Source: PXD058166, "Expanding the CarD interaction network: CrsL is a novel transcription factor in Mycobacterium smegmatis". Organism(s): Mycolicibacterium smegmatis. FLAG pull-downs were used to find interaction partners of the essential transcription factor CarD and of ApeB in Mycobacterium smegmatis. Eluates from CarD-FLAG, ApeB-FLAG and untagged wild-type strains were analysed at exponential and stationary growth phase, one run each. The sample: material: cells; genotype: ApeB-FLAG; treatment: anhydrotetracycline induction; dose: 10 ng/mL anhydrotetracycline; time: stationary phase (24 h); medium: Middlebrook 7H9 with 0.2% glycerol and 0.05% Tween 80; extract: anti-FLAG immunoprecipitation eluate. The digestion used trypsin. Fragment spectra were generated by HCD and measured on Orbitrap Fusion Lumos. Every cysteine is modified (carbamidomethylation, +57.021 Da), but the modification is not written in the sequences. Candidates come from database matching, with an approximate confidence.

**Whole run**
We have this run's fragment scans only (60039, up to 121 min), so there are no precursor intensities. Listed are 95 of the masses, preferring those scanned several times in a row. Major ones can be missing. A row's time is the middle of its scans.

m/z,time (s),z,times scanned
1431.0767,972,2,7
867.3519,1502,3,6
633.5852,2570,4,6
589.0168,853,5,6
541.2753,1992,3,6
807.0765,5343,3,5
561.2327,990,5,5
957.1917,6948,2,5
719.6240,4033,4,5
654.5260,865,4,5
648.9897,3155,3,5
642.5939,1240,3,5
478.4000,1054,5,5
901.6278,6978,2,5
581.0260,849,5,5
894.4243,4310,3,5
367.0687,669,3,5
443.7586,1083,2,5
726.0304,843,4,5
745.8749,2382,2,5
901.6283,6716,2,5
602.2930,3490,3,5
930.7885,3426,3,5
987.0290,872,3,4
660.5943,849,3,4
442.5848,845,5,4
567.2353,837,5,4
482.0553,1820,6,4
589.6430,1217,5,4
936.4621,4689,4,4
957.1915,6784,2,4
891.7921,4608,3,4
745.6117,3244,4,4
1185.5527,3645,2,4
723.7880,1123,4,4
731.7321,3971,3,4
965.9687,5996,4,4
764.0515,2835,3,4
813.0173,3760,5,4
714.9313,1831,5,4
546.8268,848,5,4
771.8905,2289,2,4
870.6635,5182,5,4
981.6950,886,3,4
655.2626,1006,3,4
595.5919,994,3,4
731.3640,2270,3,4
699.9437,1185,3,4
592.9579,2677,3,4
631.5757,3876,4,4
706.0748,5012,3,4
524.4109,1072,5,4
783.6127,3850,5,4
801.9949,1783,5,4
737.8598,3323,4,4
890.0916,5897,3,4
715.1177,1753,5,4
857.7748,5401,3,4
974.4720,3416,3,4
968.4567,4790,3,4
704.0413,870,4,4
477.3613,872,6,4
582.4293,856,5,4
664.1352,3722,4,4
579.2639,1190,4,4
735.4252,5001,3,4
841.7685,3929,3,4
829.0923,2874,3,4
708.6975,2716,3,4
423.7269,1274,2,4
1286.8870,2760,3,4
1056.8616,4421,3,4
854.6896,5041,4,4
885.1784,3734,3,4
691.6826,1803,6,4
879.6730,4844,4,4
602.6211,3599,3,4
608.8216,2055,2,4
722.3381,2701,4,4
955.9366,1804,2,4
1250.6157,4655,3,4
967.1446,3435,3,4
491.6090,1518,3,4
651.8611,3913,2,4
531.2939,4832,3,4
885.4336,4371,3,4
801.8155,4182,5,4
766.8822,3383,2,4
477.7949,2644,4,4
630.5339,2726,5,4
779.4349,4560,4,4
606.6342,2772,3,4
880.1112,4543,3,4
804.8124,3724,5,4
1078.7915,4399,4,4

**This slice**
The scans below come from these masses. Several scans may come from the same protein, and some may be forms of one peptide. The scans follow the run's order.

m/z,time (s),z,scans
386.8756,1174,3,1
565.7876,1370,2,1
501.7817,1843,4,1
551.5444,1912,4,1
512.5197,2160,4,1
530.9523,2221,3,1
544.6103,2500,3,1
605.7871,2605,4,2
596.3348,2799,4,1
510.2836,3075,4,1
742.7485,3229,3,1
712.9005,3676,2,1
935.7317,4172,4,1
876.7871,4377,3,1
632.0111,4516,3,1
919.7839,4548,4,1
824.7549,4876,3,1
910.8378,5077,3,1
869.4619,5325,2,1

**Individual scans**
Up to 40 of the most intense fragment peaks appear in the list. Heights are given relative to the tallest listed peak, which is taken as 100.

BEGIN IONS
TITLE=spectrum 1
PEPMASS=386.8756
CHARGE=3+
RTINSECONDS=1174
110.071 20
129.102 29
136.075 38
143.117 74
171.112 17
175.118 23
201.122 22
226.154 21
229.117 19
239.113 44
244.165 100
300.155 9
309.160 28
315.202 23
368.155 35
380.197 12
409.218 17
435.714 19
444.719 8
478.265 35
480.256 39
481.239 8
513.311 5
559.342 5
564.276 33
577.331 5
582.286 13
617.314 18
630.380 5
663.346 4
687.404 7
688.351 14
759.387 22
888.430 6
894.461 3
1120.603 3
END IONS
Labelled peaks: 244.17 y2 +PK, 315.20 y3 +A, 478.27 y4 +Y, 577.33 y5 +V, 239.11 b2 +TH, 368.16 b3 +E, 481.24 b4 +L, 582.29 b5 +T, 129.10 y1-H2O, 226.15 y2-H2O, 564.28 b5-H2O, 663.35 b6-H2O, 201.12 int. TV, 110.07 imm H, 136.08 imm Y
Proposed peptide: THELTVYAPK, confident
Protein: GDP-mannose-dependent alpha-(1-6)-phosphatidylinositol monomannoside mannosyltransferase (pimB, A0R043)
Another precursor seems to contribute: AVVEAAHAFSR/3 at m/z 386.54, with 171.11 b2, 175.12 y1, 409.22 y3, 480.26 y4, 617.31 y5, 688.35 y6, 759.39 y7, 888.43 y8

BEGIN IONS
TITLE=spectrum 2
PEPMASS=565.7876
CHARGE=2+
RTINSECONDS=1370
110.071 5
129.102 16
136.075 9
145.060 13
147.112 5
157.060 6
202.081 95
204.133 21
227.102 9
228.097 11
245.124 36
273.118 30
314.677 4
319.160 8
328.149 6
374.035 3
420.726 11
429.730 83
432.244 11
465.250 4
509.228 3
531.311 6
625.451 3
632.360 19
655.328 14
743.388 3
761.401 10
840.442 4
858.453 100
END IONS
Labelled peaks: 147.11 y1 +K, 204.13 y2 +G, 319.16 y3 +D, 432.24 y4 +L, 531.31 y5 +V, 632.36 y6 +T, 761.40 y7 +E, 858.45 y8 +P, 429.73 y8(2+), 465.25 y9(2+) +A, 145.06 b2 +SG, 202.08 b3 +G, 273.12 b4 +A, 129.10 y1-H2O, 743.39 y7-H2O, 840.44 y8-H2O, 420.73 y8-H2O(2+), 245.12 a4, 227.10 int. PE, 328.15 int. PET, 655.33 int. PETVLD
Proposed peptide: SGGAPETVLDGK, confident
Protein: GDP-mannose-dependent alpha-(1-6)-phosphatidylinositol monomannoside mannosyltransferase (pimB, A0R043)

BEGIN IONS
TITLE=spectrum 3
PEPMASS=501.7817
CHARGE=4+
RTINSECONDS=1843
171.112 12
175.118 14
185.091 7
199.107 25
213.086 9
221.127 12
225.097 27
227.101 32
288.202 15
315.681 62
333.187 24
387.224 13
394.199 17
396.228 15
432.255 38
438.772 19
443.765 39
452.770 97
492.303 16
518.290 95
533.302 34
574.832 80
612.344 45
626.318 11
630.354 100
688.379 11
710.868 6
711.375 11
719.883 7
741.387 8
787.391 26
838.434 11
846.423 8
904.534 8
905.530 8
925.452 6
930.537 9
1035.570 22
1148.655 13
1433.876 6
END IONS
Labelled peaks: 175.12 y1 +R, 333.19 y3 +AS, 432.26 y4 +V, 533.30 y5 +T, 630.35 y6 +P, 315.68 y6(2+), 492.30 b4, 396.23 b7(2+) +PTT, 904.53 b8 +L, 452.77 b8(2+), 1035.57 b9 +M, 518.29 b9(2+), 1148.66 b10 +L, 574.83 b10(2+), 612.34 y6-H2O, 741.39 y7-H2O, 838.43 y8-H2O, 387.22 b7-H2O(2+), 443.77 b8-H2O(2+), 171.11 int. VA, 199.11 int. PT, 227.10 int. PE, 905.53 b8 M+1
Proposed peptide: VVRHPTTLMLPEPTVASR, confident
Protein: GDP-mannose-dependent alpha-(1-6)-phosphatidylinositol monomannoside mannosyltransferase (pimB, A0R043)

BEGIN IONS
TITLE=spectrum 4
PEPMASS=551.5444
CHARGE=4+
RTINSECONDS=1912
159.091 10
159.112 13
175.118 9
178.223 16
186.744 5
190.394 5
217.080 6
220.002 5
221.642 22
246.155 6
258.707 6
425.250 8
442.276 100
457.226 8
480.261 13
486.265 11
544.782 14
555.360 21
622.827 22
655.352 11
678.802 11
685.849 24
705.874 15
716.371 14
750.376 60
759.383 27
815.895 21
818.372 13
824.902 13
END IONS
Labelled peaks: 175.12 y1 +R, 246.16 y2 +A, 442.28 y4 +PV, 221.64 y4(2+), 555.36 y5 +L, 480.26 b9(2+), 544.78 b10(2+) +E, 622.83 b12(2+) +VG, 759.38 b14(2+) +WS, 824.90 b15(2+) +M, 425.25 y4-NH3, 750.38 b14-H2O(2+), 815.90 b15-H2O(2+), 159.09 imm W
Proposed peptide: RIVASTHGHEVGWSMLPVAR, probable
Protein: GDP-mannose-dependent alpha-(1-6)-phosphatidylinositol monomannoside mannosyltransferase (pimB, A0R043)

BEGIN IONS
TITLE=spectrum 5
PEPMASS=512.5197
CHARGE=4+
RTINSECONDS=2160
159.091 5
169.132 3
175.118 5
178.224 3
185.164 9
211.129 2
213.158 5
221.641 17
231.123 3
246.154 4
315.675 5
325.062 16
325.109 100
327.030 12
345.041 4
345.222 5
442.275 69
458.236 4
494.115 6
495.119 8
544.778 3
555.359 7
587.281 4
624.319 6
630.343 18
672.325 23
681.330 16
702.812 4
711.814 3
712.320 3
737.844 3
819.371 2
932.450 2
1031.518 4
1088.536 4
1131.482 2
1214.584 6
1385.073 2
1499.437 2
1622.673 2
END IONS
Compared with scan 4, this peptide measures about 156.10 Da lighter. The peaks in common include that scan's y1, y2, y4, y4(2+) and y5. Moved by the same mass, divided by the ion's charge: that scan's b12(2+) to 544.78 (b11(2+) here), b14(2+) to 681.33 (b13(2+) here).
Labelled peaks: 175.12 y1 +R, 246.15 y2 +A, 345.22 y3 +V, 442.28 y4 +P, 221.64 y4(2+), 555.36 y5 +L, 213.16 b2 +IV, 932.45 b9, 1031.52 b10 +V, 1088.54 b11 +G, 544.78 b11(2+), 681.33 b13(2+) +WS, 672.33 b13-H2O(2+), 737.84 b14-H2O(2+), 185.16 a2, 159.09 imm W
Proposed peptide: IVASTHGHEVGWSMLPVAR, confident
Protein: GDP-mannose-dependent alpha-(1-6)-phosphatidylinositol monomannoside mannosyltransferase (pimB, A0R043)

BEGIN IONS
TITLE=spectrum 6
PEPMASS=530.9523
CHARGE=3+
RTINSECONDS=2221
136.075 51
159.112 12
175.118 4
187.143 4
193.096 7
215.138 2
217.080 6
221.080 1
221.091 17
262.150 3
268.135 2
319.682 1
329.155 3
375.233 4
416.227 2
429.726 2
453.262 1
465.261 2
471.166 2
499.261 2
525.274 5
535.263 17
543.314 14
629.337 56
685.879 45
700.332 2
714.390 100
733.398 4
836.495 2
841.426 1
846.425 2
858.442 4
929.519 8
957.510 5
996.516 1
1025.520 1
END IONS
Labelled peaks: 175.12 y1 +R, 262.15 y2 +S, 375.23 y3 +L, 535.26 y4 +C, 268.14 y4(2+), 733.40 y6 +VV, 929.52 y8 +PV, 465.26 y8(2+), 543.31 y9(2+) +R, 629.34 y11(2+) +GD, 685.88 y12(2+) +L, 714.39 y13(2+) +G, 221.09 b2 +YG, 858.44 b8, 429.73 b8(2+), 957.51 b9 +V, 193.10 a2, 525.27 precursor-NH3(3+), 329.16 int. GDR, 136.08 imm Y
Proposed peptide: YGLGDRPVVVCLSR, confident
Protein: GDP-mannose-dependent alpha-(1-6)-phosphatidylinositol monomannoside mannosyltransferase (pimB, A0R043)

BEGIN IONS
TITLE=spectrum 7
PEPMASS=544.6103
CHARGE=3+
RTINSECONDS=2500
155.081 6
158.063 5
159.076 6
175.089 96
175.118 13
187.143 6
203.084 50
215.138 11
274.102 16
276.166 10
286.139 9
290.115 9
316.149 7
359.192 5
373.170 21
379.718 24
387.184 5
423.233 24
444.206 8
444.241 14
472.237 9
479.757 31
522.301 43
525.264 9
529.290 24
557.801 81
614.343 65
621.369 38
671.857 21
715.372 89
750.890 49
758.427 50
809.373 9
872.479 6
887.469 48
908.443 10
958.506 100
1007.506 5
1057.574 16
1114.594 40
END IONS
Labelled peaks: 175.12 y1 +R, 276.17 y2 +T, 423.23 y3 +F, 522.30 y4 +V, 621.37 y5 +V, 758.43 y6 +H, 379.72 y6(2+), 887.47 y7 +E, 444.24 y7(2+), 958.51 y8 +A, 479.76 y8(2+), 1057.57 y9 +V, 529.29 y9(2+), 1114.59 y10 +G, 557.80 y10(2+), 614.34 y11(2+) +L, 671.86 y12(2+) +D, 715.37 y13(2+) +S, 750.89 y14(2+) +A, 203.08 b2 +MA, 290.12 b3 +S, 175.09 a2, 159.08 int. AS, 274.10 int. ASD, 286.14 int. DLG, 316.15 int. SDL, 373.17 int. SDLG, 387.18 int. ASDL
Proposed peptide: MASDLGVAEHVVFTR, confident
Protein: GDP-mannose-dependent alpha-(1-6)-phosphatidylinositol monomannoside mannosyltransferase (pimB, A0R043)

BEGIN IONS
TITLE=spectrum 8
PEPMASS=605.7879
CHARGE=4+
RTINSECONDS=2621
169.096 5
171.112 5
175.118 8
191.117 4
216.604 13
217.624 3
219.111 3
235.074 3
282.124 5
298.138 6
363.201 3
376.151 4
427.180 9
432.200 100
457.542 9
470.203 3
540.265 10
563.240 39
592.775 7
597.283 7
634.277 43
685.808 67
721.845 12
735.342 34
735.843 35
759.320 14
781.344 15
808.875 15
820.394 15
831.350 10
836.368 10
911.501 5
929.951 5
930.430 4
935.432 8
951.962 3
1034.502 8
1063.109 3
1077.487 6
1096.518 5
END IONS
Labelled peaks: 175.12 y1 +R, 432.20 y3 +PC, 216.60 y3(2+), 563.24 y4 +M, 282.12 y4(2+), 634.28 y5 +A, 781.34 y6 +F, 171.11 b2 +GI, 597.28 b6, 820.39 b16(2+), 169.10 int. PA, 191.12 int. FA-CO, 219.11 int. FA, 298.14 int. PAE, 427.18 int. PAEE, 540.27 int. PAEEL
Proposed peptide: GIPAEELPAHHAMADVFAMPCR, probable
Protein: GDP-mannose-dependent alpha-(1-6)-phosphatidylinositol monomannoside mannosyltransferase (pimB, A0R043)

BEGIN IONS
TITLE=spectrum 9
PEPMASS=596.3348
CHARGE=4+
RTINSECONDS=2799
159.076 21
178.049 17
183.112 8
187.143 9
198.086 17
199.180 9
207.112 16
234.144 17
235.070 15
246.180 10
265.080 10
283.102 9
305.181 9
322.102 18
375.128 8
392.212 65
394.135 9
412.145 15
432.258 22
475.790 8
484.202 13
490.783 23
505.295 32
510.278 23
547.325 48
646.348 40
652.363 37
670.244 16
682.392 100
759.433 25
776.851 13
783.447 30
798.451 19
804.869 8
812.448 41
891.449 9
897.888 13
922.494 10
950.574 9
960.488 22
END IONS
Labelled peaks: 646.35 y5, 759.43 y6 +L, 922.49 y7 +Y, 510.28 y8(2+) +P, 490.78 b9(2+), 547.33 b10(2+) +I, 682.39 b14(2+), 812.45 b16(2+) +PY
Proposed peptide: RRVPDTALAIVGGGPYLETLQR, probable
Protein: GDP-mannose-dependent alpha-(1-6)-phosphatidylinositol monomannoside mannosyltransferase (pimB, A0R043)

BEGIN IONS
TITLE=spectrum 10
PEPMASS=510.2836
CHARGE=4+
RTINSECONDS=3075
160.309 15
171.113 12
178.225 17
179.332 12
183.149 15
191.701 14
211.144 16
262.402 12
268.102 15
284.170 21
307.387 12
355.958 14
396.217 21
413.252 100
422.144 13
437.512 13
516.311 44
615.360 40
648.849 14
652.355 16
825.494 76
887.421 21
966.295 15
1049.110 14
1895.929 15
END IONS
Labelled peaks: 284.17 y2 +HK, 615.36 y5 +AFI, 825.49 y7 +PL, 413.25 y7(2+), 171.11 b2 +VA, 887.42 b8, 183.15 int. PL-CO, 211.14 int. PL
Proposed peptide: VAEKWADSLGGVPLAFIHK, probable
Protein: Ribose-phosphate pyrophosphokinase (prs, I7FK71)

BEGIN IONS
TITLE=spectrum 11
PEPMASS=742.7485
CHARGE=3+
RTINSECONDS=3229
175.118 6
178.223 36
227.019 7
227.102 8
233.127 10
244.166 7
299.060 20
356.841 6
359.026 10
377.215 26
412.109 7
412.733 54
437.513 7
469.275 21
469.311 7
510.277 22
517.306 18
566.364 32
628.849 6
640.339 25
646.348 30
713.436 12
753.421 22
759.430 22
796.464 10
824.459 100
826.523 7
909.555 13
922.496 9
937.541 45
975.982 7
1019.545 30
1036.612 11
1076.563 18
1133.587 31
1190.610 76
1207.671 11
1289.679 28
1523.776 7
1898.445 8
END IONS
Relative to scan 9, the neutral mass is about 156.09 Da lighter. Recurring here: scan 9's y5, y6, y7 and y8(2+). Moved by the same mass, divided by the ion's charge: scan 9's b9(2+) to 412.73 (b8(2+) here), b10(2+) to 469.28 (b9(2+) here).
Labelled peaks: 175.12 y1 +R, 517.31 y4 +TLQ, 646.35 y5 +E, 759.43 y6 +L, 922.50 y7 +Y, 1019.55 y8 +P, 510.28 y8(2+), 1076.56 y9 +G, 1133.59 y10 +G, 1190.61 y11 +G, 1289.68 y12 +V, 640.34 b6, 753.42 b7 +L, 377.22 b7(2+), 824.46 b8 +A, 412.73 b8(2+), 937.54 b9 +I, 469.28 b9(2+), 1036.61 b10 +V, 1207.67 b13 +GGG, 796.46 a8
Proposed peptide: RVPDTALAIVGGGPYLETLQR, confident
Protein: GDP-mannose-dependent alpha-(1-6)-phosphatidylinositol monomannoside mannosyltransferase (pimB, A0R043)

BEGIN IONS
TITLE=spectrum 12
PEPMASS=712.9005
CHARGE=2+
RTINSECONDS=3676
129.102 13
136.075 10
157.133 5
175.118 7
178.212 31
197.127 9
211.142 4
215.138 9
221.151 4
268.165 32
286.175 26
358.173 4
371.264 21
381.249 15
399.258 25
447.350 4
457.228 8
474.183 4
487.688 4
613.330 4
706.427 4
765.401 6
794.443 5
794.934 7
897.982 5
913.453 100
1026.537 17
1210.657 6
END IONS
Labelled peaks: 175.12 y1 +R, 913.45 y7, 457.23 y7(2+), 1026.54 y8 +L, 1210.66 y10 +AI, 215.14 b2 +IT, 286.18 b3 +A, 399.26 b4 +I, 197.13 b2-H2O, 268.17 b3-H2O, 381.25 b4-H2O, 371.26 a4, 211.14 int. LP, 136.08 imm Y
Proposed peptide: ITAILPFYPYAR, probable
Protein: Ribose-phosphate pyrophosphokinase (prs, I7FK71)

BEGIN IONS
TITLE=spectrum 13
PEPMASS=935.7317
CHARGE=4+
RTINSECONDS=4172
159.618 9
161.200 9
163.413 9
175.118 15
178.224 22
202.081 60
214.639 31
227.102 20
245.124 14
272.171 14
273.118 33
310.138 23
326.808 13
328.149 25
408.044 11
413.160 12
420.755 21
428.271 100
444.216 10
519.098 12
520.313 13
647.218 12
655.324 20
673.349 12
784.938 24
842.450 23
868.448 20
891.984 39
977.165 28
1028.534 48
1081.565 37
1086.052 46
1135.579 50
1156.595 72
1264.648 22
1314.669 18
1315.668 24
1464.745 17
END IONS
Labelled peaks: 175.12 y1 +R, 428.27 y3 +PR, 214.64 y3(2+), 420.76 y7(2+), 784.94 y15(2+), 842.45 y16(2+) +D, 891.98 y17(2+) +V, 1028.53 y20(2+) +GTD, 1086.05 y21(2+) +D, 1135.58 y22(2+) +V, 1314.67 y26(2+), 1464.75 y29(2+) +DGK, 1156.60 y34(3+), 202.08 b3 +SGG, 273.12 b4 +A, 245.12 a4, 227.10 int. PE, 310.14 int. PET-H2O, 328.15 int. PET, 655.32 int. PETVLD
Proposed peptide: SGGAPETVLDGKTGTVVDGTDVDAITTAVGDLLADPRR, probable
Protein: GDP-mannose-dependent alpha-(1-6)-phosphatidylinositol monomannoside mannosyltransferase (pimB, A0R043)

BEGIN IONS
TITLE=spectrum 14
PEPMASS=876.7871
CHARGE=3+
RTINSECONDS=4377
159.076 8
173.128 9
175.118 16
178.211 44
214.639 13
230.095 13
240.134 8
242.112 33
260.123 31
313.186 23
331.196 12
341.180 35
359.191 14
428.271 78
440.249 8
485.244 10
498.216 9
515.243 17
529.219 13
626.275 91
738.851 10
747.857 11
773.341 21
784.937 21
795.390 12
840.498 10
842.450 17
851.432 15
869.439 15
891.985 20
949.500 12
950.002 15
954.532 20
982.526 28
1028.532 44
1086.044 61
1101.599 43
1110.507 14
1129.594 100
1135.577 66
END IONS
Relative to scan 13, the neutral mass is about 1111.56 Da lighter. Shared peaks include that scan's y3, y3(2+), y15(2+), y16(2+), y17(2+), y20(2+), y21(2+) and y22(2+).
Labelled peaks: 175.12 y1 +R, 428.27 y3 +PR, 214.64 y3(2+), 840.50 y7, 784.94 y15(2+), 842.45 y16(2+) +D, 891.99 y17(2+) +V, 949.50 y18(2+) +D, 1028.53 y20(2+) +GT, 1086.04 y21(2+) +D, 1135.58 y22(2+) +V, 159.08 b2 +TG, 260.12 b3 +T, 359.19 b4 +V, 242.11 b3-H2O, 341.18 b4-H2O, 440.25 b5-H2O, 331.20 a4, 950.00 y18(2+) M+1
Proposed peptide: TGTVVDGTDVDAITTAVGDLLADPRR, probable
Protein: GDP-mannose-dependent alpha-(1-6)-phosphatidylinositol monomannoside mannosyltransferase (pimB, A0R043)

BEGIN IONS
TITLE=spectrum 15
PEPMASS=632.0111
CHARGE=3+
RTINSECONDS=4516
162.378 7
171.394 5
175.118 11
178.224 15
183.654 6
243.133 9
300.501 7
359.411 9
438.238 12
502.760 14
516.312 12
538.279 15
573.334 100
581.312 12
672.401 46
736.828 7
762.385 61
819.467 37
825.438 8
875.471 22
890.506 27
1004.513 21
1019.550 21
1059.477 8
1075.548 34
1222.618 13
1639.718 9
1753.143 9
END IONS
Labelled peaks: 175.12 y1 +R, 516.31 y4 +ELV, 573.33 y5 +G, 672.40 y6 +V, 819.47 y7 +F, 890.51 y8 +A, 1019.55 y9 +E, 762.39 b7, 875.47 b8 +L, 438.24 b8(2+), 1004.51 b9 +E, 502.76 b9(2+), 1075.55 b10 +A, 538.28 b10(2+), 1222.62 b11 +F, 581.31 b6-H2O, 243.13 int. LE
Proposed peptide: RGGIQSYLEAFVGELVR, confident
Protein: GDP-mannose-dependent alpha-(1-6)-phosphatidylinositol monomannoside mannosyltransferase (pimB, A0R043)

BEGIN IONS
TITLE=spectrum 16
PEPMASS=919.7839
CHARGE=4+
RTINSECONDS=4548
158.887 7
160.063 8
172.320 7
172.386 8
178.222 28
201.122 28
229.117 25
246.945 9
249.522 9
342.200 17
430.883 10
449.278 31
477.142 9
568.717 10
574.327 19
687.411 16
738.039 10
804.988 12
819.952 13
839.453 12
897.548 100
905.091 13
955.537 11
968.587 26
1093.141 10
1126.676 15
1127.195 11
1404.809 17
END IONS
Labelled peaks: 574.33 y5, 687.41 y6 +L, 897.55 y8 +PL, 449.28 y8(2+), 968.59 y9 +A, 229.12 b2 +EV, 342.20 b3 +I, 201.12 a2
Proposed peptide: EVIVTNTLPITEDKRFPQLTVLSIAPLLANTIR, possible
Protein: Ribose-phosphate pyrophosphokinase (prs, I7FK71), if the peptide is right

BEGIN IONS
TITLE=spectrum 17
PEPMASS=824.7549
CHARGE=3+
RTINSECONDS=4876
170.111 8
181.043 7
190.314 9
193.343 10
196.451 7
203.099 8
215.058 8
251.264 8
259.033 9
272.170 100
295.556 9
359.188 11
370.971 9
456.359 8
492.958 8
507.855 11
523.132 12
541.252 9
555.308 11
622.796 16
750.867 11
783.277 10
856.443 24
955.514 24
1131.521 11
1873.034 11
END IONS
Labelled peaks: 272.17 y2 +PR, 856.44 y8, 955.51 y9 +V, 359.19 b4, 1131.52 b12, 555.31 y11-H2O(2+), 203.10 int. TT
Proposed peptide: TGTVVDGTDVDAITTAVGDLLADPR, possible
Protein: GDP-mannose-dependent alpha-(1-6)-phosphatidylinositol monomannoside mannosyltransferase (pimB, A0R043), if the peptide is right

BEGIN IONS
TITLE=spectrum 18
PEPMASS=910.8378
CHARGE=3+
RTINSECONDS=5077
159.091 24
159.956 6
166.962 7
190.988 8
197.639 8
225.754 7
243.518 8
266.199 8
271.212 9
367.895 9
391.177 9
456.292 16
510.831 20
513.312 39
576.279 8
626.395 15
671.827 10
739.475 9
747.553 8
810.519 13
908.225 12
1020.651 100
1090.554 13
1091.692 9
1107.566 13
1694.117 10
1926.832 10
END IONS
Labelled peaks: 456.29 y4, 513.31 y5 +G, 626.40 y6 +L, 739.48 y7 +L, 810.52 y8 +A, 1020.65 y10 +PL, 510.83 y10(2+), 1091.69 y11 +A, 1107.57 b10, 391.18 int. WFG, 159.09 imm W
Proposed peptide: LIGEHDIETVWFGAAAPLALLGPLAR, probable
Protein: GDP-mannose-dependent alpha-(1-6)-phosphatidylinositol monomannoside mannosyltransferase (pimB, A0R043)

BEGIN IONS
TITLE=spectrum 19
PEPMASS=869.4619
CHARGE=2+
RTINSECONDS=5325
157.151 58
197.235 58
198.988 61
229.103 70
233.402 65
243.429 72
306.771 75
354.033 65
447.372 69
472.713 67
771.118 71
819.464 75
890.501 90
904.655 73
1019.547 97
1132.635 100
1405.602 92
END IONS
Relative to scan 15, the neutral mass is about 156.10 Da lighter. Shared peaks include scan 15's y7, y8 and y9.
Labelled peaks: 819.46 y7, 890.50 y8 +A, 1019.55 y9 +E, 1132.64 y10 +L
Proposed peptide: GGIQSYLEAFVGELVR, probable
Protein: GDP-mannose-dependent alpha-(1-6)-phosphatidylinositol monomannoside mannosyltransferase (pimB, A0R043)

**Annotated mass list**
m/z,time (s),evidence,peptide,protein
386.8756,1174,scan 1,THELTVYAPK,pimB
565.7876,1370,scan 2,SGGAPETVLDGK,pimB
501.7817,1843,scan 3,VVRHPTTLMLPEPTVASR,pimB
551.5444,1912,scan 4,RIVASTHGHEVGWSMLPVAR,pimB
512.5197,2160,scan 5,IVASTHGHEVGWSMLPVAR,pimB
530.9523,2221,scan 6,YGLGDRPVVVCLSR,pimB
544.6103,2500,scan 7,MASDLGVAEHVVFTR,pimB
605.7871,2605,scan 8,GIPAEELPAHHAMADVFAMPCR,pimB
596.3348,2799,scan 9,RRVPDTALAIVGGGPYLETLQR,pimB
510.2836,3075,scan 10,VAEKWADSLGGVPLAFIHK,prs
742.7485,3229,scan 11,RVPDTALAIVGGGPYLETLQR,pimB
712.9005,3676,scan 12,ITAILPFYPYAR,prs
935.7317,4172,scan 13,SGGAPETVLDGKTGTVVDGTDVDAITTAVGDLLADPRR,pimB
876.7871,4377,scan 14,TGTVVDGTDVDAITTAVGDLLADPRR,pimB
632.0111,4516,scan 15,RGGIQSYLEAFVGELVR,pimB
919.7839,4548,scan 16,EVIVTNTLPITEDKRFPQLTVLSIAPLLANTIR (uncertain),"prs, if the peptide is right"
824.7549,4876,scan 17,TGTVVDGTDVDAITTAVGDLLADPR (uncertain),"pimB, if the peptide is right"
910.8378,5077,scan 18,LIGEHDIETVWFGAAAPLALLGPLAR,pimB
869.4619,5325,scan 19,GGIQSYLEAFVGELVR,pimB

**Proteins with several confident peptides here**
- Scans 1, 2, 3, 4, 5, 6, 7, 8, 9, 11, 13, 14, 15, 18 and 19: 15 peptides of GDP-mannose-dependent alpha-(1-6)-phosphatidylinositol monomannoside mannosyltransferase (pimB, A0R043). These scans cover residues 12-38, 56-73, 77-102, 108-127, 187-200, 219-277 and 307-344 of its 382 residues. Scan 17 may belong here too.
- Scans 10 and 12: 2 peptides of Ribose-phosphate pyrophosphokinase (prs, I7FK71). These scans cover residues 93-104 and 184-202 of its 326 residues. Scan 16 may belong here too.